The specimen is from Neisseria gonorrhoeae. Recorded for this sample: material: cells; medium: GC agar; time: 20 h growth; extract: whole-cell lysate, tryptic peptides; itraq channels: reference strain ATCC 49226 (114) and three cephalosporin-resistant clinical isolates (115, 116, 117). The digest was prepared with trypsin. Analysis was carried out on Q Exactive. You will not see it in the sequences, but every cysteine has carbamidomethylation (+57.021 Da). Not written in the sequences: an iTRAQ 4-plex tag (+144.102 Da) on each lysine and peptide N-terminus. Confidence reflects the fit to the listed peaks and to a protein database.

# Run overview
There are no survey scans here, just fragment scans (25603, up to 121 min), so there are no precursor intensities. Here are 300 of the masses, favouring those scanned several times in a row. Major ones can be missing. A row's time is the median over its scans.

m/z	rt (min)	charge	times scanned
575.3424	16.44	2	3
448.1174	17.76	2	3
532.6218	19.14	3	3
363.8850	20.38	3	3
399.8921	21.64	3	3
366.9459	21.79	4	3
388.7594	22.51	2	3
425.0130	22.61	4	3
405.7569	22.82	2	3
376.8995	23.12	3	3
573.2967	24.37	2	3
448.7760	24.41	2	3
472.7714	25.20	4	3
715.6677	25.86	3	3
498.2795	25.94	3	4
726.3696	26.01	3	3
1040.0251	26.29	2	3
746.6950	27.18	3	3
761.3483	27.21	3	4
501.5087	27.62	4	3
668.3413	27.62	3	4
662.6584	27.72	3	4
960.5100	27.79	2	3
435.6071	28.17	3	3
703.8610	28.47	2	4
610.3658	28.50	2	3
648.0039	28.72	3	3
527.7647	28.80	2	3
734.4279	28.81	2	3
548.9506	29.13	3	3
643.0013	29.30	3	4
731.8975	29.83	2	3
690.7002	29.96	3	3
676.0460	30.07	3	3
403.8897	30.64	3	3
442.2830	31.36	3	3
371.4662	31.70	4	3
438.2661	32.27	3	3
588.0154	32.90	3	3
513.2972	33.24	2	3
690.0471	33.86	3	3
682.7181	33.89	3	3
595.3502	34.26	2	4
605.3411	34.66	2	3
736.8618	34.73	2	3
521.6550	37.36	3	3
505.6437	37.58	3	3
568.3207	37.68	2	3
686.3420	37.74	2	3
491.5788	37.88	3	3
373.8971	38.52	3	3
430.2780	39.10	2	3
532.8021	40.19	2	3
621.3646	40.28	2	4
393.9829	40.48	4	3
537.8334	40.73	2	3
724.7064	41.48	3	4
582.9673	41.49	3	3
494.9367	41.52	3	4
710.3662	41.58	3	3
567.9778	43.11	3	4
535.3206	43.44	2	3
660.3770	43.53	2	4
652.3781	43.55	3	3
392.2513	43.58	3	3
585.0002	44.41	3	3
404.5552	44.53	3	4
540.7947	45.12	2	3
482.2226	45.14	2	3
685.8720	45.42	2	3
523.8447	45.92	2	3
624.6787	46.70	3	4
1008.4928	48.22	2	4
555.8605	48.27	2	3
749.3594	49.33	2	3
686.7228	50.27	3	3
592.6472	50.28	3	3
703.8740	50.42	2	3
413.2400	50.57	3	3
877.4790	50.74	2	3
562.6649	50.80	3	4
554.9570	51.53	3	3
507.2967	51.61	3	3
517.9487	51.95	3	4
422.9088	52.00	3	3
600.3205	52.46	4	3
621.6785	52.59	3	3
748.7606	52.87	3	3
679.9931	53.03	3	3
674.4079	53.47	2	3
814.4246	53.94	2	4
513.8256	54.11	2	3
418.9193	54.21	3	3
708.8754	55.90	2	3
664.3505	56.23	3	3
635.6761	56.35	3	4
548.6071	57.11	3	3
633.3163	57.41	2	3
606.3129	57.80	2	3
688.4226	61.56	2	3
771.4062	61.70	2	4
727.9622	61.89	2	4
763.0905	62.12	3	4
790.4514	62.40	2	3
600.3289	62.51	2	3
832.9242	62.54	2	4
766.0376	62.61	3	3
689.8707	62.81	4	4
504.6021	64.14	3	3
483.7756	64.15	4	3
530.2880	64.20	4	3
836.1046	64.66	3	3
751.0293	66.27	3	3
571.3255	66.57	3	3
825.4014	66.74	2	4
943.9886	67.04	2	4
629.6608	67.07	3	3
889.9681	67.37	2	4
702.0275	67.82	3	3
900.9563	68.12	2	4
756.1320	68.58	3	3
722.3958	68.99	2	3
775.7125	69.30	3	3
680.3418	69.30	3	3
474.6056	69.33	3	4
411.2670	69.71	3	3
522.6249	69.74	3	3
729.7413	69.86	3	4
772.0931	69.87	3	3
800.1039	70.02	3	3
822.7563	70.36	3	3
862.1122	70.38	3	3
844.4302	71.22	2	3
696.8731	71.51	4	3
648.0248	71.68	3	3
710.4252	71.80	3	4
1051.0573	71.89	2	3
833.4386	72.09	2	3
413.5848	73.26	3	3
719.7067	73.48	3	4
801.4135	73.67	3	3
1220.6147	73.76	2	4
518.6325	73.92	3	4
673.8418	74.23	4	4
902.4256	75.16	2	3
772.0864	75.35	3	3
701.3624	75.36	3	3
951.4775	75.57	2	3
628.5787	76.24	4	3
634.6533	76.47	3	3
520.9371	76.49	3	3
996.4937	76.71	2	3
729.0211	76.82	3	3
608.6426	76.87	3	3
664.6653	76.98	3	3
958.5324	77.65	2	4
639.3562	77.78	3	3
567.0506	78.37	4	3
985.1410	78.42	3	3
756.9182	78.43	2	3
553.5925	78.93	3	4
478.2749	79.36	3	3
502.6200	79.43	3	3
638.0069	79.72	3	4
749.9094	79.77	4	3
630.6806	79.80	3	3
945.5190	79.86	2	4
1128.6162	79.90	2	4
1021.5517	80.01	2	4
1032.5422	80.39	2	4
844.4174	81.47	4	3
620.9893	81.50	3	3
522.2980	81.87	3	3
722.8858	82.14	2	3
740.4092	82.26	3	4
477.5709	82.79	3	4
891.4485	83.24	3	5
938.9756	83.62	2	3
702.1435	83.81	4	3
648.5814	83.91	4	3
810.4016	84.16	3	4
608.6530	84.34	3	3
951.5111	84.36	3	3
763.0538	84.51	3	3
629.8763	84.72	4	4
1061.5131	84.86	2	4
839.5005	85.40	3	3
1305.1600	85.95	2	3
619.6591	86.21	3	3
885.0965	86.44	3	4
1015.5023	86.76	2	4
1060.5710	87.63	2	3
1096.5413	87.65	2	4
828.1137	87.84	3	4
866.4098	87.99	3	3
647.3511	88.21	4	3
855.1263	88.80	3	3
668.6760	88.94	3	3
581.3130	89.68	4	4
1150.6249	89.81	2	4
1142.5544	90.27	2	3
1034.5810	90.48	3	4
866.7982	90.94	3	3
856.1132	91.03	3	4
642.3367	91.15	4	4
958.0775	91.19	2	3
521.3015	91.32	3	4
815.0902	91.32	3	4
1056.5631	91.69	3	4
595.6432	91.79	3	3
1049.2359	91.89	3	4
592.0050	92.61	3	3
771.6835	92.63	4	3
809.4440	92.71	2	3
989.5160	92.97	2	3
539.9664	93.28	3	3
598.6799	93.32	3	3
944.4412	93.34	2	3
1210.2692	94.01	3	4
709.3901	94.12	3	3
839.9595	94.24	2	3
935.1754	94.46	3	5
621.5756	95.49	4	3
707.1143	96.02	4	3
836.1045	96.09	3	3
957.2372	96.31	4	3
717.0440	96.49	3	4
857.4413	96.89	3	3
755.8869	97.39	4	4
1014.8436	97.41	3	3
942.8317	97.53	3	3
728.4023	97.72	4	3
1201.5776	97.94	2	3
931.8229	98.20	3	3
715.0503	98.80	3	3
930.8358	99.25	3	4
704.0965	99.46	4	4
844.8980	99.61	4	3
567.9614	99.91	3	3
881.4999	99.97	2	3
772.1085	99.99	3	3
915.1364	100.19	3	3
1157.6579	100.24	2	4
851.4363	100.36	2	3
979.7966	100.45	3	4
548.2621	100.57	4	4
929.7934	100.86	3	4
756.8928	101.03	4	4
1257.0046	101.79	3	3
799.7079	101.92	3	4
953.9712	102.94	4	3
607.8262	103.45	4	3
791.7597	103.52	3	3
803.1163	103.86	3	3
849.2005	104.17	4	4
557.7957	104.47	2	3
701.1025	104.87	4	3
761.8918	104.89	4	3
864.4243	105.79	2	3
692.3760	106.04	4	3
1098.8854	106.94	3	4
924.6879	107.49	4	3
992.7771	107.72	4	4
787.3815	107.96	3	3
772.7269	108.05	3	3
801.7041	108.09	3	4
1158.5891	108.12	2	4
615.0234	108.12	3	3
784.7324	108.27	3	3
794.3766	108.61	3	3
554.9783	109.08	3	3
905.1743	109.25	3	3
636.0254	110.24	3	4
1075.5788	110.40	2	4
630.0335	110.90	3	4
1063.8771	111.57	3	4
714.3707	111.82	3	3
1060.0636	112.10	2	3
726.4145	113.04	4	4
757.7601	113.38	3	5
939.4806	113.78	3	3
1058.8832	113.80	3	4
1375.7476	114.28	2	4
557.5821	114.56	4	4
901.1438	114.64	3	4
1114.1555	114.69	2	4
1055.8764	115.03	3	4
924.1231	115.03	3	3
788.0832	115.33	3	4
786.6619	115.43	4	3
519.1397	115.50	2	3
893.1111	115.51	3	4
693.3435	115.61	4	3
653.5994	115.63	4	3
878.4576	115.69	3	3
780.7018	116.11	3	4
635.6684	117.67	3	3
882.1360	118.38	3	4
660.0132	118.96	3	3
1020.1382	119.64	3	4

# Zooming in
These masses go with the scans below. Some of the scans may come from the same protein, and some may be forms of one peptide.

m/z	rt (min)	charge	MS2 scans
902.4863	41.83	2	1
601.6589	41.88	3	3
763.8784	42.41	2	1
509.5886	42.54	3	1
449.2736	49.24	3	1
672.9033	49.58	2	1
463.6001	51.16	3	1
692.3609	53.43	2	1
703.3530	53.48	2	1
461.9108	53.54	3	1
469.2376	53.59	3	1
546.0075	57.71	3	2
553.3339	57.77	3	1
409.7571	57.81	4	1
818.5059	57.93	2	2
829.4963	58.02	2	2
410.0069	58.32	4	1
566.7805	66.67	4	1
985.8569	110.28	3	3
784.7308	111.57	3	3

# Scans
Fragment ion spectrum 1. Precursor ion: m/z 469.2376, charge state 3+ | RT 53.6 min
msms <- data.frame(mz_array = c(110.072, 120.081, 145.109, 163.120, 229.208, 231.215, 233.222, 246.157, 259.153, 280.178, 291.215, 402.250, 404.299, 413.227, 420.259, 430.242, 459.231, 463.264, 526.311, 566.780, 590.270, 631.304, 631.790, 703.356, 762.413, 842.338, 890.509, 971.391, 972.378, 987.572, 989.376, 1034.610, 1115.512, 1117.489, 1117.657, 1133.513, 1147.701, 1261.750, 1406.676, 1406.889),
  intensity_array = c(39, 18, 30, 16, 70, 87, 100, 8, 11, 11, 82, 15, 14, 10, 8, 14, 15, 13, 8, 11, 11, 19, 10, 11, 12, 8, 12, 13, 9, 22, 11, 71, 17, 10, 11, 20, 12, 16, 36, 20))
Best hit: EQGMLAFGDK plus a sodium ion in place of a proton (+21.982 Da), site not determined [0.90]
Source protein: Type II secretion system protein H (fimT, A0AB74EDV3)
Fragment assignments: y1 (291.215); tag ion (145.109); imm(F) (120.081); b3 (459.231); y9++ (566.780); b5 (703.356); b4 (590.270); a1 (246.157)

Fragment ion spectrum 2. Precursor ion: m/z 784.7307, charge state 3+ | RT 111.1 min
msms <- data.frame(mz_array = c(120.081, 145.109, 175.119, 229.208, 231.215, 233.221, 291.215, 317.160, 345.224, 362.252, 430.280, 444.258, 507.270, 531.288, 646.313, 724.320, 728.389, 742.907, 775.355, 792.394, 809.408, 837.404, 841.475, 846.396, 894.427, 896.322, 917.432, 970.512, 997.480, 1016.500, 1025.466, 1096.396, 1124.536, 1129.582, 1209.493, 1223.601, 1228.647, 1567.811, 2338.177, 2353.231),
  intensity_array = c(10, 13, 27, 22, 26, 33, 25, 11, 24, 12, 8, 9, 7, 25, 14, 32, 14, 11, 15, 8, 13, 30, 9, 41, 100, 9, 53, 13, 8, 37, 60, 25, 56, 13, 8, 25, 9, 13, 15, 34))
Best hit: TFNCGIGMVVIVAAEDADAVR [0.99]
Source protein: Phosphoribosylformylglycinamidine cyclo-ligase (purM, Q5F973)
Fragment assignments: b7 (894.427); b8 (1025.466); b9 (1124.536); y9 (917.432); y8 (846.396); y10 (1016.500); b5 (724.320); b6 (837.404); y1 (175.119); y5 (531.288); b10 (1223.601); y3 (345.224); y7 (775.355); y6 (646.313); a6 (809.408); y11 (1129.582); tag ion (145.109); imm(F) (120.081); y12 (1228.647); b3 (507.270)

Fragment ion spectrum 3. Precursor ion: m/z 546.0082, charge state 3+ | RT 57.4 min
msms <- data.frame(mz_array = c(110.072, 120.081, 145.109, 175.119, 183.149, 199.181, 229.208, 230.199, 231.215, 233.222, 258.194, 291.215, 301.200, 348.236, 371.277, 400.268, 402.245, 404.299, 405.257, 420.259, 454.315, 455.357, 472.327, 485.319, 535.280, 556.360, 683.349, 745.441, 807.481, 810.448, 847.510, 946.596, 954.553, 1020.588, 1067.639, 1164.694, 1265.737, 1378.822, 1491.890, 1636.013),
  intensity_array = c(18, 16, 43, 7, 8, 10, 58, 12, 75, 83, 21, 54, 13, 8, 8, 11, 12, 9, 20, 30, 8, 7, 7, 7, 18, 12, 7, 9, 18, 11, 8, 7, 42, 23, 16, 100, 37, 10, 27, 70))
Best hit: LITPIFKDEK [0.99]
Source protein: UPF0246 protein NGO_0461 (NGO_0461, Q5F9D8) (or a close relative)
Fragment assignments: y7 (1164.694); precursor (1636.013); y1 (291.215); tag ion (145.109); y5 (954.553); y8 (1265.737); y2 (420.259); b1 (258.194); y4 (807.481); y3 (535.280); imm(F) (120.081); y6 (1067.639); y2-H2O (402.245); a1 (230.199); y9 (1378.822); internal-PIFKD (745.441); b3-H2O (454.315); b2 (371.277); b3 (472.327)

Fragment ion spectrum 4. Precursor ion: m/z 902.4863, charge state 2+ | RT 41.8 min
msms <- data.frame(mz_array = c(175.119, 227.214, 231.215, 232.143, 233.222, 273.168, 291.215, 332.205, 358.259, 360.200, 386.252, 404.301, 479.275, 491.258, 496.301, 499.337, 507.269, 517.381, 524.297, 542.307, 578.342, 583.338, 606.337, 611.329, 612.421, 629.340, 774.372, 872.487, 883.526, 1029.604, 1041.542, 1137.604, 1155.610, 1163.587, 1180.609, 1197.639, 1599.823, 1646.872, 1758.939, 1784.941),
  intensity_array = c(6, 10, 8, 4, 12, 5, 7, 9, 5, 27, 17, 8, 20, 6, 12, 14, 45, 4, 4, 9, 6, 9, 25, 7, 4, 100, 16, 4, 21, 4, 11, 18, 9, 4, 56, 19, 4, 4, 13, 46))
Best hit: SGAFVPGIRPGEQTSR picked at isotope +1 [0.90]
Source protein: Protein translocase subunit SecY (secY, A0AAX2TTN1)
Fragment assignments: y11-NH3 (1180.609); b4 (507.269); b3 (360.200); b5 (606.337); a4 (479.275); y11 (1197.639); y7 (774.372); a3 (332.205); b11-H2O++ (583.338); y1 (175.119); a5 (578.342); y4 (491.258); b9 (1029.604); b1 (232.143)

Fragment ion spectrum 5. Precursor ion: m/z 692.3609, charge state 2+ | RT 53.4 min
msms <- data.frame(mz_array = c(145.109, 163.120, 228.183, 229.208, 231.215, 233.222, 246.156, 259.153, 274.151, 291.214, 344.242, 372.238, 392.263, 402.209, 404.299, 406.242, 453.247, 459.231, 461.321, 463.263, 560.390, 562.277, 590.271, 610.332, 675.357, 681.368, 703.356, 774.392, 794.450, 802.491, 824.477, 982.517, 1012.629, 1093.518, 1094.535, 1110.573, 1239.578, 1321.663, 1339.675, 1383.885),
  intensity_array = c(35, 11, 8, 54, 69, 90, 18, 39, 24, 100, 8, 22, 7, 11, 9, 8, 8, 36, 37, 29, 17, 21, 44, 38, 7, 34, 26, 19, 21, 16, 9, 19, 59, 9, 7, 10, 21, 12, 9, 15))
Relative to scan 1, the neutral mass is about 21.98 Da lighter. The peaks in common include scan 1's b3, b4, b5 and y1.
Best hit: EQGMLAFGDK [0.99]
Source protein: Type II secretion system protein H (fimT, A0AB74EDV3)
Fragment assignments: y1 (291.214); b4 (590.271); y4 (610.332); b3 (459.231); tag ion (145.109); y5 (681.368); y3 (463.263); b5 (703.356); b1 (274.151); y6 (794.450); a4 (562.277); y8 (982.517); b6 (774.392); a1 (246.156); b2 (402.209); y9 (1110.573); b9 (1093.518); y2 (406.242); a5 (675.357)
Probably co-isolated: NLPINQVGIK, 2+, precursor 692.43. Ions: b2 (372.238); y2 (404.299); y3 (461.321); y4 (560.390); y6 (802.491); b6 (824.477); y8 (1012.629)

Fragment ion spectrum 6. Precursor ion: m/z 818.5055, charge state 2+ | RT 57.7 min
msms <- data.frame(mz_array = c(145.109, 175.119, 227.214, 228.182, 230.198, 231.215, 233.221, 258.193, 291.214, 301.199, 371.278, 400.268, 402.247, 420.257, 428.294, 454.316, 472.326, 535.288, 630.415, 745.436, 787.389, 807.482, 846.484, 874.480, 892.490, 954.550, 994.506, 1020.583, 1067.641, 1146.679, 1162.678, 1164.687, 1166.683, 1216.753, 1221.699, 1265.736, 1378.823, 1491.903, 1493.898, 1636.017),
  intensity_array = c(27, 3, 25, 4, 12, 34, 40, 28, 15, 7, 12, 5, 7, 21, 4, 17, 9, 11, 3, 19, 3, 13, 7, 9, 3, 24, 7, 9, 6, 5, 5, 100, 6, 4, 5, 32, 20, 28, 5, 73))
Same neutral mass as scan 3, at another charge and at about the same time. Recurring here: that scan's y2, y3, y4, y5, y6, y7, y8 and y9.
Best hit: LITPIFKDEK [0.99]
Source protein: UPF0246 protein NGO_0461 (NGO_0461, Q5F9D8) (or a close relative)
Fragment assignments: y7 (1164.687); y8 (1265.736); b1 (258.193); tag ion (145.109); y5 (954.550); y2 (420.257); y9 (1378.823); internal-PIFKD (745.436); b3-H2O (454.316); y1 (291.214); y4 (807.482); b2 (371.278); a1 (230.198); y3 (535.288); b3 (472.326); internal-PIFKDE (874.480); y2-H2O (402.247); y6 (1067.641); y7-H2O (1146.679); b8 (1216.753)

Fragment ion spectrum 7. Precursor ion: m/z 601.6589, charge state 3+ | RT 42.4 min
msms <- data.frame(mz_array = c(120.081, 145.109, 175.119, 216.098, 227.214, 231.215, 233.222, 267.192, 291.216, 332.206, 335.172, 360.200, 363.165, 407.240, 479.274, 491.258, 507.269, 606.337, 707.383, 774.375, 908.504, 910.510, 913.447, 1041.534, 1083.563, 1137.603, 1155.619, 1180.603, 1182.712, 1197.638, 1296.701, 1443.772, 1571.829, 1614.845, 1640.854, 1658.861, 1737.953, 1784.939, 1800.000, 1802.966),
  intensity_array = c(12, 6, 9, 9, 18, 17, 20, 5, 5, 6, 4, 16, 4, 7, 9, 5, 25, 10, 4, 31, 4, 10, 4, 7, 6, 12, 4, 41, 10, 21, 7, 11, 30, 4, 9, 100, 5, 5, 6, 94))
Best hit: SGAFVPGIRPGEQTSR [0.90]
Source protein: Protein translocase subunit SecY (secY, A0AAX2TTN1)
Fragment assignments: precursor (1802.966); y11-NH3 (1180.603); y7 (774.375); y15 (1571.829); b4 (507.269); y11 (1197.638); b3 (360.200); imm(F) (120.081); y13 (1443.772); b5 (606.337); y1 (175.119); a4 (479.274); y12 (1296.701); y10-NH3 (1083.563); a3 (332.206); tag ion (145.109); y4 (491.258); y8-NH3 (913.447)

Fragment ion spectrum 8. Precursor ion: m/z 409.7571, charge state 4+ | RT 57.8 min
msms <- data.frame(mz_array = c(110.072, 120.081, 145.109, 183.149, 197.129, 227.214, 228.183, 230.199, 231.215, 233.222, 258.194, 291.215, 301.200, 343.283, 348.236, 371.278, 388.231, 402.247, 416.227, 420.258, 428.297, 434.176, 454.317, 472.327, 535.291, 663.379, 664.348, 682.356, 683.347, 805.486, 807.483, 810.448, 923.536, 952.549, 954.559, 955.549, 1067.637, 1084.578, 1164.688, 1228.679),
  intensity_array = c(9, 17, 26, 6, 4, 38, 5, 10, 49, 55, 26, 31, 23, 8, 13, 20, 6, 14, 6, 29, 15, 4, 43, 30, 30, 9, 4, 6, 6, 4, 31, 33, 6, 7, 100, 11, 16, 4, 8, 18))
The same neutral mass as scan 6, in a different charge state and at about the same time. The peaks in common include that scan's b2, b3, y1, y2, y4, y5, y6 and y7.
Best hit: LITPIFKDEK [0.99]
Source protein: UPF0246 protein NGO_0461 (NGO_0461, Q5F9D8) (or a close relative)
Fragment assignments: y5 (954.559); b3-H2O (454.317); y4 (807.483); y1 (291.215); b3 (472.327); y2 (420.258); tag ion (145.109); b1 (258.194); b2 (371.278); imm(F) (120.081); y6 (1067.637); y2-H2O (402.247); a1 (230.199); y7 (1164.688); a2 (343.283); internal-KD (388.231); internal-FKDE (664.348)

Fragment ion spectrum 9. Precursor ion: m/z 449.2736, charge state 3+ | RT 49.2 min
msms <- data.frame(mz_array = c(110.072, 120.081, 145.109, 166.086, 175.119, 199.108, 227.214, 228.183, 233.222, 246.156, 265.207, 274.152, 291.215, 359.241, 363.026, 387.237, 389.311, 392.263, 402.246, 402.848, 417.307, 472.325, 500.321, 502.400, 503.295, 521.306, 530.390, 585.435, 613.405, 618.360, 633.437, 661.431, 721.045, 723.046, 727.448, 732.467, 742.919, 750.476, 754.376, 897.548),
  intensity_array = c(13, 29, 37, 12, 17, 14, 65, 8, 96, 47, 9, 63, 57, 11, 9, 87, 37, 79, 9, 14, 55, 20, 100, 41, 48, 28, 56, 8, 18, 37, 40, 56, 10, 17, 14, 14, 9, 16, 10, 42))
Best hit: EILLNPETK picked at isotope +1 [0.99]
Source protein: Thymidylate kinase (tmk, Q5F9Z5)
Fragment assignments: b3 (500.321); b2 (387.237); y2 (392.263); b1 (274.152); y1 (291.215); y3-H2O (503.295); a1 (246.156); tag ion (145.109); y4 (618.360); y3 (521.306); a3 (472.325); b4 (613.405); b5 (727.448); a2 (359.241)

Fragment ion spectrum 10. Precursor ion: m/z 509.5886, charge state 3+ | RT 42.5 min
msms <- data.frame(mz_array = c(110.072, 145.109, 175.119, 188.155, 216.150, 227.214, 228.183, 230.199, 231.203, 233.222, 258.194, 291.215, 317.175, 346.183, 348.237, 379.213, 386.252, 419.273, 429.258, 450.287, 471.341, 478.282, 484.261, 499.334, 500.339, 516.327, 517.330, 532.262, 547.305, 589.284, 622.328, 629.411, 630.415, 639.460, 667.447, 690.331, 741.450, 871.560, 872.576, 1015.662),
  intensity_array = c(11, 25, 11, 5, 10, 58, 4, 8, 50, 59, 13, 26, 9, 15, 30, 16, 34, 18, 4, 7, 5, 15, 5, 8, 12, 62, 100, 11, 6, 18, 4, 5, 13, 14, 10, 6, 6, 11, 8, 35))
Best hit: AYVSGTNTGWGNR [0.99]
Source protein: Outer membrane protein PI (Q52MU1)
Fragment assignments: tag ion (145.109); y5 (589.284); b2 (379.213); y3 (346.183); b3 (478.282); y4 (532.262); y1 (175.119); a3 (450.287); b4-H2O (547.305); y6 (690.331); b5 (622.328)

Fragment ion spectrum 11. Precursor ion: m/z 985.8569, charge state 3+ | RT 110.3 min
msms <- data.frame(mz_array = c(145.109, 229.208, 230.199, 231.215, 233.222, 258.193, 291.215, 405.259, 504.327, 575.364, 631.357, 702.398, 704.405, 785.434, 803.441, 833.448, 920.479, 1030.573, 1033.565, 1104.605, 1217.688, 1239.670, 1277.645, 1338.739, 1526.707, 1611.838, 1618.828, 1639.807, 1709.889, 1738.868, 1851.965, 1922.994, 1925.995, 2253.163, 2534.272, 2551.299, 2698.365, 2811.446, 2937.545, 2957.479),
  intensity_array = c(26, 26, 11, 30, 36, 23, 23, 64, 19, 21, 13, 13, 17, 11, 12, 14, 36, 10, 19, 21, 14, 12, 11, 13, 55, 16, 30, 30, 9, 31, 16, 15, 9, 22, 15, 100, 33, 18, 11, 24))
Best hit: unassigned

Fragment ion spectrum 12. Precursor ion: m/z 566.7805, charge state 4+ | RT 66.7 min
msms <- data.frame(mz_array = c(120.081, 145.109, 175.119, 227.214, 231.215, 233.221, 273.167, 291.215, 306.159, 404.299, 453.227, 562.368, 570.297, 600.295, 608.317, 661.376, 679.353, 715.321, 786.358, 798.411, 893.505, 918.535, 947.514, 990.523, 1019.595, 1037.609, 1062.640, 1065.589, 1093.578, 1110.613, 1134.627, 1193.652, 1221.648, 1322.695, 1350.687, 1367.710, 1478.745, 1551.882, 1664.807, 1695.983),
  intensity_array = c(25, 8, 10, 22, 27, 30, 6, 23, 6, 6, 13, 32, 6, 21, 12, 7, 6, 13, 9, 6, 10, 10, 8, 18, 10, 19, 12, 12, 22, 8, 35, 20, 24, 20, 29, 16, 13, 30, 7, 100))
Best hit: EKDRFEQEQADFFMR [0.99]
Source protein: Thymidylate kinase (tmk, Q5F9Z5)
Fragment assignments: b8 (1350.687); imm(F) (120.081); b7 (1221.648); b6 (1093.578); y4 (600.295); a8 (1322.695); a7 (1193.652); y3 (453.227); b9 (1478.745); y5 (715.321); a6 (1065.589); y1 (175.119); y6 (786.358); tag ion (145.109); b5-NH3 (947.514); b3 (661.376); b11 (1664.807); y2 (306.159)

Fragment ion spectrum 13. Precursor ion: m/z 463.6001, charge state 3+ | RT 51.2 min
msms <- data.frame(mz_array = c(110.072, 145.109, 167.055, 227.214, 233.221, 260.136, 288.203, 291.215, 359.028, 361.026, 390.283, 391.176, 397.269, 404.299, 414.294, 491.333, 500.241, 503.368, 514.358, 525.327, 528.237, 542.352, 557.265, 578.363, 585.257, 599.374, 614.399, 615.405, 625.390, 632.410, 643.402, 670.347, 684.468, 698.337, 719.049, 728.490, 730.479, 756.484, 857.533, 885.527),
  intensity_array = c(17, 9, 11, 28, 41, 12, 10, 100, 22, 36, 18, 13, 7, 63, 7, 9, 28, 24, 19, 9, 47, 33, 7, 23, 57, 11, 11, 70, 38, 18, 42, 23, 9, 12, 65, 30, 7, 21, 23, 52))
Best hit: DMHGLLSTVK [0.99]
Source protein: 1-deoxy-D-xylulose-5-phosphate synthase (dxs, Q5FAI2)
Fragment assignments: y1 (291.215); b4 (585.257); b3 (528.237); a3 (500.241); a5 (670.347); y4 (578.363); y2 (390.283); imm(H) (110.072); b2 (391.176); b5 (698.337); b1 (260.136); y3 (491.333); tag ion (145.109); a4 (557.265)
Probably co-isolated: RLQTLEVLK, 3+, precursor 463.30. Ions: y2 (404.299); b2 (414.294); y3 (503.368); b3 (542.352); y4 (632.410); b4 (643.402); b5 (756.484); b6 (885.527)

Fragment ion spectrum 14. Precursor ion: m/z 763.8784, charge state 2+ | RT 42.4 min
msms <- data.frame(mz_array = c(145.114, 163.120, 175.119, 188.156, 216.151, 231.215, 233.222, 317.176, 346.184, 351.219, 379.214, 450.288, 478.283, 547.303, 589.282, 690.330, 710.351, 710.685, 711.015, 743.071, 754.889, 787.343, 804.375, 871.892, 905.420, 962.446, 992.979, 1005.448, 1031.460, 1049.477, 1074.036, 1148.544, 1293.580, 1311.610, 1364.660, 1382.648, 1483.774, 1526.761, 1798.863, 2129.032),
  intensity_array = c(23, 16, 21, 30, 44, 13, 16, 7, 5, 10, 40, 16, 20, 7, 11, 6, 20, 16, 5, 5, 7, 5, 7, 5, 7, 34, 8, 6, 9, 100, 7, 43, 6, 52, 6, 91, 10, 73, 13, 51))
The same neutral mass as scan 10, at another charge and at about the same time. The peaks in common include scan 10's b2, b3, y1, y3, y5 and y6.
Best hit: AYVSGTNTGWGNR [0.99]
Source protein: Outer membrane protein PI (Q52MU1)
Fragment assignments: y10 (1049.477); y12 (1311.610); b1 (216.151); y11 (1148.544); b2 (379.214); y9 (962.446); y1 (175.119); b3 (478.283); a3 (450.288); y5 (589.282); a2 (351.219); y10-H2O (1031.460); y8 (905.420); b4-H2O (547.303); y7 (804.375); y6 (690.330); y3 (346.184); y7-NH3 (787.343)

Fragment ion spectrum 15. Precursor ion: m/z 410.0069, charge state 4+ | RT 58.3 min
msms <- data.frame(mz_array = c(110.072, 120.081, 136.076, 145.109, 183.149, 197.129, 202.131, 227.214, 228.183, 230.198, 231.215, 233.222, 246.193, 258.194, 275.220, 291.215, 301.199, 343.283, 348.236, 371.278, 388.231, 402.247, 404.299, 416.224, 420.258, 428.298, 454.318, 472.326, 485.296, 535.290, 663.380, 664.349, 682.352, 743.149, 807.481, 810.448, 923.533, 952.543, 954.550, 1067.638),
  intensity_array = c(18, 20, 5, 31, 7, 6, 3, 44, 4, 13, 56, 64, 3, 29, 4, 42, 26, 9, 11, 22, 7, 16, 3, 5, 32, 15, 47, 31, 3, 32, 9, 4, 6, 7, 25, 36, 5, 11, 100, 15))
Best hit: LITPIFKDEK picked at isotope +1 [0.99]
Source protein: UPF0246 protein NGO_0461 (NGO_0461, Q5F9D8) (or a close relative)
Fragment assignments: y5 (954.550); b3-H2O (454.318); y1 (291.215); y2 (420.258); y3 (535.290); tag ion (145.109); b3 (472.326); b1 (258.194); y4 (807.481); b2 (371.278); imm(F) (120.081); y2-H2O (402.247); y6 (1067.638); a1 (230.198); a2 (343.283); internal-KD (388.231)

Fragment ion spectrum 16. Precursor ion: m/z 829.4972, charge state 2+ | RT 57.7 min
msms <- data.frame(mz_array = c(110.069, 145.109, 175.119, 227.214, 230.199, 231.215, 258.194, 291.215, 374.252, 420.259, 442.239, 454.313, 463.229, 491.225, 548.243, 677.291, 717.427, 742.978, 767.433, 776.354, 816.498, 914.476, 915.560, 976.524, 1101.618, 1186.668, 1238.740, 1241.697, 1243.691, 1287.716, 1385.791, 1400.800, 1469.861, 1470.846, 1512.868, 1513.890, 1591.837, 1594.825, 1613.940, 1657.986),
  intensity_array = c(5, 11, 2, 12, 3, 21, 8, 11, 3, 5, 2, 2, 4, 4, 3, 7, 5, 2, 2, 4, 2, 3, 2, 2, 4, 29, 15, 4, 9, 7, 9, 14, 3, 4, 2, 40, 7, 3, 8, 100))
Against scan 3, this peptide measures about 21.98 Da heavier. The peaks in common include scan 3's b1, y1 and y2. Shifted by that mass: that scan's y5 to 976.524, y7 to 1186.668, y8 to 1287.716, y9 to 1400.800.
Best hit: LITPIFKDEK + a sodium ion in place of a proton (+21.982 Da) (site open) [0.90]
Source protein: UPF0246 protein NGO_0461 (NGO_0461, Q5F9D8) (or a close relative)
Fragment assignments: precursor (1657.986); y7 (1186.668); b8 (1238.740); y9 (1400.800); y1 (291.215); tag ion (145.109); b1 (258.194); y8 (1287.716); y2 (420.259); a1 (230.199); b3-H2O (454.313); y5 (976.524)

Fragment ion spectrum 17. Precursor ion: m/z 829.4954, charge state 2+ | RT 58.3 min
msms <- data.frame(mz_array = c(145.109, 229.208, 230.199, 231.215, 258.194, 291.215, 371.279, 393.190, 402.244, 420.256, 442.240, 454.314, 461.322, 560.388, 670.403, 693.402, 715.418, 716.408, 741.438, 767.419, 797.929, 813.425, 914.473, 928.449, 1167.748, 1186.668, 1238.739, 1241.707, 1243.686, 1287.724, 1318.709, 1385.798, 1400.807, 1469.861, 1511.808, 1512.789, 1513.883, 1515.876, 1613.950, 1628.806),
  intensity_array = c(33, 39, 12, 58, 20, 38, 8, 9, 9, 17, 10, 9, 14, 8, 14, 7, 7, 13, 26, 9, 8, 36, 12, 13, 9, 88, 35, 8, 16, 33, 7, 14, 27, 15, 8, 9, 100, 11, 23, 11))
Same precursor as scan 16. Recurring here: that scan's b1, b8, y1, y2, y7, y8 and y9.
Best hit: LITPIFKDEK and a sodium ion in place of a proton (+21.982 Da), position not fixed by the fragments [0.90]
Source protein: UPF0246 protein NGO_0461 (NGO_0461, Q5F9D8) (or a close relative)
Fragment assignments: y7 (1186.668); y1 (291.215); b8 (1238.739); y8 (1287.724); tag ion (145.109); y9 (1400.807); b1 (258.194); y2 (420.256); a1 (230.199); b3-H2O (454.314); y2-H2O (402.244); internal-PIFKD[Cation:Na] (767.419); b2 (371.279)

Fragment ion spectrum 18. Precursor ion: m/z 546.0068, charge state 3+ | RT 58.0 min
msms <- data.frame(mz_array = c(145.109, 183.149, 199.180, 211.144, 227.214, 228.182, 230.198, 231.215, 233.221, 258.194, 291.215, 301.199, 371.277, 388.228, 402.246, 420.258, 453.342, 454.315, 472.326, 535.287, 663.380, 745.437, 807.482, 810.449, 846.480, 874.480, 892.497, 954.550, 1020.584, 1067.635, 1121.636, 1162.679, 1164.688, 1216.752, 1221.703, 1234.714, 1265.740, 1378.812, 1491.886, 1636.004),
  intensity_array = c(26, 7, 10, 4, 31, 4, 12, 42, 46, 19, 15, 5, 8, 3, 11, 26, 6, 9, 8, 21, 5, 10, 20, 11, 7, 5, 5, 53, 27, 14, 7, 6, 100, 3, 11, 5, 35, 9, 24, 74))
The same neutral mass as scan 8, at another charge and at about the same time. Shared peaks include that scan's b2, b3, y1, y2, y4, y5, y6 and y7.
Best hit: LITPIFKDEK [0.99]
Source protein: UPF0246 protein NGO_0461 (NGO_0461, Q5F9D8) (or a close relative)
Fragment assignments: y7 (1164.688); precursor (1636.004); y5 (954.550); y8 (1265.740); tag ion (145.109); y2 (420.258); y3 (535.287); y4 (807.482); b1 (258.194); y1 (291.215); y6 (1067.635); a1 (230.198); y2-H2O (402.246); internal-PIFKD (745.437); y9 (1378.812); b3-H2O (454.315); b2 (371.277); b3 (472.326); internal-PI-CO (183.149); internal-PIFKDE (874.480); internal-PI (211.144); internal-KD (388.228); b8 (1216.752)

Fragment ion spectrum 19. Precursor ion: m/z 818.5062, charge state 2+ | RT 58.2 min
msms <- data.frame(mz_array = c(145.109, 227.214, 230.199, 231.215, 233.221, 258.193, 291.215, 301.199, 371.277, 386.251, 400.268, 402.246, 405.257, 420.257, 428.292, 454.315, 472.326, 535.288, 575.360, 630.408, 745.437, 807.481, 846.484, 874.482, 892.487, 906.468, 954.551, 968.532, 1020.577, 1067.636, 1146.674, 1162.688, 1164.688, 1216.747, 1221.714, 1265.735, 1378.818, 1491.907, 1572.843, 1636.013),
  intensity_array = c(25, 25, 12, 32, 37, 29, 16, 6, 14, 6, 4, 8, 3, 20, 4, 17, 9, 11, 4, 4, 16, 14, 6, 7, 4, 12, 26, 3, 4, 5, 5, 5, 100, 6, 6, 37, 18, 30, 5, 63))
Same neutral mass as scan 18, in a different charge state and at about the same time. The peaks in common include scan 18's y2, y3, y4, y5, y6, y7, y8 and y9.
Best hit: LITPIFKDEK [0.99]
Source protein: UPF0246 protein NGO_0461 (NGO_0461, Q5F9D8) (or a close relative)
Fragment assignments: y7 (1164.688); precursor (1636.013); y8 (1265.735); b1 (258.193); y5 (954.551); tag ion (145.109); y2 (420.257); y9 (1378.818); b3-H2O (454.315); y1 (291.215); internal-PIFKD (745.437); b2 (371.277); y4 (807.481); a1 (230.199); y3 (535.288); b3 (472.326); y2-H2O (402.246); internal-PIFKDE (874.482); b8 (1216.747); y6 (1067.636); y7-H2O (1146.674); internal-PIFK (630.408)

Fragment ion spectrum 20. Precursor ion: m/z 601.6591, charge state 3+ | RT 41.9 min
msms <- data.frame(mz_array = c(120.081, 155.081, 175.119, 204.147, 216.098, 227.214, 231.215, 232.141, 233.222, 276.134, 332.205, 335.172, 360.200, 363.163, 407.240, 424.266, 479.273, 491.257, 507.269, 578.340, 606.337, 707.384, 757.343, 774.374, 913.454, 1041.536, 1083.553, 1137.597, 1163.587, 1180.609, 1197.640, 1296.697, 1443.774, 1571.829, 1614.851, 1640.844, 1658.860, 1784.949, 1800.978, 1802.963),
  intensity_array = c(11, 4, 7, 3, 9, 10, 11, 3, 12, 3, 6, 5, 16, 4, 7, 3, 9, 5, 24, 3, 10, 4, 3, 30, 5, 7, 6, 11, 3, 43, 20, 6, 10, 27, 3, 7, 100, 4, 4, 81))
Same precursor as scan 7. Shared peaks include that scan's b5, y1, y4, y7, y11, y12, y13 and y15.
Best hit: SGAFVPGIRPGEQTSR [0.90]
Source protein: Protein translocase subunit SecY (secY, A0AAX2TTN1)
Fragment assignments: precursor (1802.963); y11-NH3 (1180.609); y7 (774.374); y15 (1571.829); b4 (507.269); y11 (1197.640); b3 (360.200); imm(F) (120.081); b5 (606.337); y13 (1443.774); a4 (479.273); y1 (175.119); y10-NH3 (1083.553); a3 (332.205); y12 (1296.697); y8-NH3 (913.454); y4 (491.257); internal-PG (155.081); a1 (204.147); b1 (232.141); y7-NH3 (757.343); internal-PGIR (424.266); internal-GAF (276.134); a5 (578.340)

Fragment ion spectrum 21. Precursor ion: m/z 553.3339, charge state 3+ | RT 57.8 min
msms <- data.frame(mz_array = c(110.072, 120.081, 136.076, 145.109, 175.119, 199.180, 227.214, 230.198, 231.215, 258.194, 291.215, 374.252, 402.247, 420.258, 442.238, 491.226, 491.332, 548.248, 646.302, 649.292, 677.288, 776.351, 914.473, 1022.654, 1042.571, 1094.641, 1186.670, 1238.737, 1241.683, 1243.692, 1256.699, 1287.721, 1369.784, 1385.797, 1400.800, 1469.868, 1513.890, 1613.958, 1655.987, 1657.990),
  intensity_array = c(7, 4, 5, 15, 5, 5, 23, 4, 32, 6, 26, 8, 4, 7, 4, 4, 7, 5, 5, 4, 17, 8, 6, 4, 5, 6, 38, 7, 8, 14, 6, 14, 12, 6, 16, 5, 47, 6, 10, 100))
The same neutral mass as scan 16, at another charge and at about the same time. The peaks in common include that scan's b1, b8, y1, y2, y7, y8 and y9.
Best hit: LITPIFKDEK plus a sodium ion in place of a proton (+21.982 Da), site not determined [0.90]
Source protein: UPF0246 protein NGO_0461 (NGO_0461, Q5F9D8) (or a close relative)
Fragment assignments: precursor (1657.990); y7 (1186.670); y1 (291.215); y9 (1400.800); tag ion (145.109); y8 (1287.721); b8 (1238.737); y2 (420.258); b1 (258.194); y2-H2O (402.247); imm(F) (120.081); a1 (230.198)

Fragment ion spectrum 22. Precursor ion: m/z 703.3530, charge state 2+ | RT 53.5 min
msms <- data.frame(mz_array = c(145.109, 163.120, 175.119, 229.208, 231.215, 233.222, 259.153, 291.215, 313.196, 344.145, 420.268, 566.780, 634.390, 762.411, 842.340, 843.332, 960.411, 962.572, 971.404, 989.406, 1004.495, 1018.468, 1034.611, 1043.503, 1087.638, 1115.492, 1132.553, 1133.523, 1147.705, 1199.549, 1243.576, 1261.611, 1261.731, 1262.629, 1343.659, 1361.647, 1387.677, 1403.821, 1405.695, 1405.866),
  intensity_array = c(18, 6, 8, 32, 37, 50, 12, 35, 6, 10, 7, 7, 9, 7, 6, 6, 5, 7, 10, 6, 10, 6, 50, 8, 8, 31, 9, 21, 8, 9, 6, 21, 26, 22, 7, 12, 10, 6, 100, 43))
Best hit: EQGMLAFGDK and a sodium ion in place of a proton (+21.982 Da), position not fixed by the fragments [0.30]; something else [0.70]
Source protein: Type II secretion system protein H (fimT, A0AB74EDV3), if the peptide is right
Fragment assignments: precursor (1405.695); y1 (291.215); b9 (1115.492); tag ion (145.109); y8 (1004.495); y9 (1132.553); y9++ (566.780)

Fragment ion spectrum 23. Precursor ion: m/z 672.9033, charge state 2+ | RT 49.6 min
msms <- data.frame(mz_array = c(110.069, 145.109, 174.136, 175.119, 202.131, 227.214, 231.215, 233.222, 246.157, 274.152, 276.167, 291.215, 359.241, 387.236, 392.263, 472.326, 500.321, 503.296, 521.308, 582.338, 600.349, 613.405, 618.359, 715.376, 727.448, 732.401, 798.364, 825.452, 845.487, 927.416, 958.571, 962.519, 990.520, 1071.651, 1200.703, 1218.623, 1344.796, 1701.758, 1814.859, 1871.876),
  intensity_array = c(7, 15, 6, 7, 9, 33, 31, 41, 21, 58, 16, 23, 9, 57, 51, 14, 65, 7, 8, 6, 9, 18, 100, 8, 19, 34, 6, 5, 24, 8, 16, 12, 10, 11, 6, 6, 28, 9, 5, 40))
Best hit: EILLNPETK [0.99]
Source protein: Thymidylate kinase (tmk, Q5F9Z5)
Fragment assignments: y4 (618.359); b3 (500.321); b1 (274.152); b2 (387.236); y2 (392.263); y5 (732.401); precursor (1344.796); y6 (845.487); y1 (291.215); a1 (246.157); b5 (727.448); b4 (613.405); y7 (958.571); tag ion (145.109); a3 (472.326); y8 (1071.651); a2 (359.241); y4-H2O (600.349); y3 (521.308); y5-NH3 (715.376); y3-H2O (503.296)

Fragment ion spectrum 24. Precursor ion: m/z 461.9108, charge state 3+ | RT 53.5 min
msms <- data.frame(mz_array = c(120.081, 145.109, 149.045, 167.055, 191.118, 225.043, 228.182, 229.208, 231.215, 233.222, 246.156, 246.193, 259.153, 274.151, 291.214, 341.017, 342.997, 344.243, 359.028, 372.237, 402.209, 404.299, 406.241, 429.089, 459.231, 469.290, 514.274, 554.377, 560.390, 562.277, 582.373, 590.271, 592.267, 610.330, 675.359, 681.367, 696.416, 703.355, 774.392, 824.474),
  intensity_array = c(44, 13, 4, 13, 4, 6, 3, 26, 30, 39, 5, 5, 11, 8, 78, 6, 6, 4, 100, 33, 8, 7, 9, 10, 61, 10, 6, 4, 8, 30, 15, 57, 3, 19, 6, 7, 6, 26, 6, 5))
The same neutral mass as scan 5, at another charge and at about the same time. The peaks in common include scan 5's b3, b4, b5, b6, y1, y2, y4 and y5.
Best hit: EQGMLAFGDK [0.99]
Source protein: Type II secretion system protein H (fimT, A0AB74EDV3)
Fragment assignments: y1 (291.214); b3 (459.231); b4 (590.271); imm(F) (120.081); a4 (562.277); b5 (703.355); y4 (610.330); tag ion (145.109); y2 (406.241); b2 (402.209); b1 (274.151); y5 (681.367); b6 (774.392); a5 (675.359); a1 (246.156)
Probably co-isolated: NLPINQVGIK, 3+, precursor 461.96. Ions: b2 (372.237); y2 (404.299); b3 (469.290); y4 (560.390); b4 (582.373); b5 (696.416); b6 (824.474)

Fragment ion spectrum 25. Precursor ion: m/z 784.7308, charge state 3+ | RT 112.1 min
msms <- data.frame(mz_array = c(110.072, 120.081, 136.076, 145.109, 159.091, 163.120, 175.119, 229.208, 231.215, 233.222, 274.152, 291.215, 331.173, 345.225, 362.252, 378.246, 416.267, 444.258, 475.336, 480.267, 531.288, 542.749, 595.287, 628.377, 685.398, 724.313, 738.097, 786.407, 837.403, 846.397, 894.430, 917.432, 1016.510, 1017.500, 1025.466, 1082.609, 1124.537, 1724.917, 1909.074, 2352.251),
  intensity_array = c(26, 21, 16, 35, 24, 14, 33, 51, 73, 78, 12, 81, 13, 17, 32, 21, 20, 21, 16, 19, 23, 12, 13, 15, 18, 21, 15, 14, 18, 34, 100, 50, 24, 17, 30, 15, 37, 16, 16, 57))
The same precursor as scan 2. The peaks in common include that scan's b8, b9, y1, y3, y5, y8, y9 and y10.
Best hit: TFNCGIGMVVIVAAEDADAVR [0.99]
Source protein: Phosphoribosylformylglycinamidine cyclo-ligase (purM, Q5F973)
Fragment assignments: b7 (894.430); y9 (917.432); b9 (1124.537); tag ion (145.109); y8 (846.397); y1 (175.119); b8 (1025.466); y10 (1016.510); y5 (531.288); b5 (724.313); imm(F) (120.081); b6 (837.403); y3 (345.225)

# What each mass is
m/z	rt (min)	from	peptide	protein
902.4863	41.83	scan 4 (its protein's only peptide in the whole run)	SGAFVPGIRPGEQTSR picked at isotope +1	secY (rests on one peptide)
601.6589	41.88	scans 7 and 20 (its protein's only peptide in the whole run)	SGAFVPGIRPGEQTSR	secY (rests on one peptide)
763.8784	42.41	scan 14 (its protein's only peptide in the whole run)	AYVSGTNTGWGNR	Outer membrane protein PI (Q52MU1) (rests on one peptide)
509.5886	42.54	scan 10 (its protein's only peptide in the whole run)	AYVSGTNTGWGNR	Outer membrane protein PI (Q52MU1) (rests on one peptide)
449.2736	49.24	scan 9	EILLNPETK picked at isotope +1	tmk
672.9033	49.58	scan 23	EILLNPETK	tmk
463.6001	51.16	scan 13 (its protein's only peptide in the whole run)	DMHGLLSTVK	dxs (rests on one peptide)
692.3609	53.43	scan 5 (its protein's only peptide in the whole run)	EQGMLAFGDK	fimT (rests on one peptide)
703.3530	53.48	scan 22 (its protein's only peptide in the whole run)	EQGMLAFGDK with a sodium ion in place of a proton (+21.982 Da) (unlocalised) (only a guess)	fimT, if the peptide is right (rests on one peptide)
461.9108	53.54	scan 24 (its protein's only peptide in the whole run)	EQGMLAFGDK	fimT (rests on one peptide)
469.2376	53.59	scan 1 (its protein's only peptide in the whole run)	EQGMLAFGDK and a sodium ion in place of a proton (+21.982 Da), position not fixed by the fragments	fimT (rests on one peptide)
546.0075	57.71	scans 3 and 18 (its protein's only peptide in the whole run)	LITPIFKDEK	NGO_0461 (or a close relative) (rests on one peptide)
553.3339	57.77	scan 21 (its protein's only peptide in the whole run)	LITPIFKDEK plus a sodium ion in place of a proton (+21.982 Da), site not determined	NGO_0461 (or a close relative) (rests on one peptide)
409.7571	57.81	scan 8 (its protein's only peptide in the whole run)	LITPIFKDEK	NGO_0461 (or a close relative) (rests on one peptide)
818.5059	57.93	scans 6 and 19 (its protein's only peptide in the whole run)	LITPIFKDEK	NGO_0461 (or a close relative) (rests on one peptide)
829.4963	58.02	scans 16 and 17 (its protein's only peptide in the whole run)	LITPIFKDEK plus a sodium ion in place of a proton (+21.982 Da), site not determined	NGO_0461 (or a close relative) (rests on one peptide)
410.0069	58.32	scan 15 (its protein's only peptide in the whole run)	LITPIFKDEK picked at isotope +1	NGO_0461 (or a close relative) (rests on one peptide)
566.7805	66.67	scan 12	EKDRFEQEQADFFMR	tmk
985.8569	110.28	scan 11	not assigned	-
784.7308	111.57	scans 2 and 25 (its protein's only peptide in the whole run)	TFNCGIGMVVIVAAEDADAVR	purM (rests on one peptide)

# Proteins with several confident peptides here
- Scans 9, 12 and 23: 2 peptides of Thymidylate kinase (tmk, Q5F9Z5). These scans cover residues 51-59 and 150-164 of its 206 residues.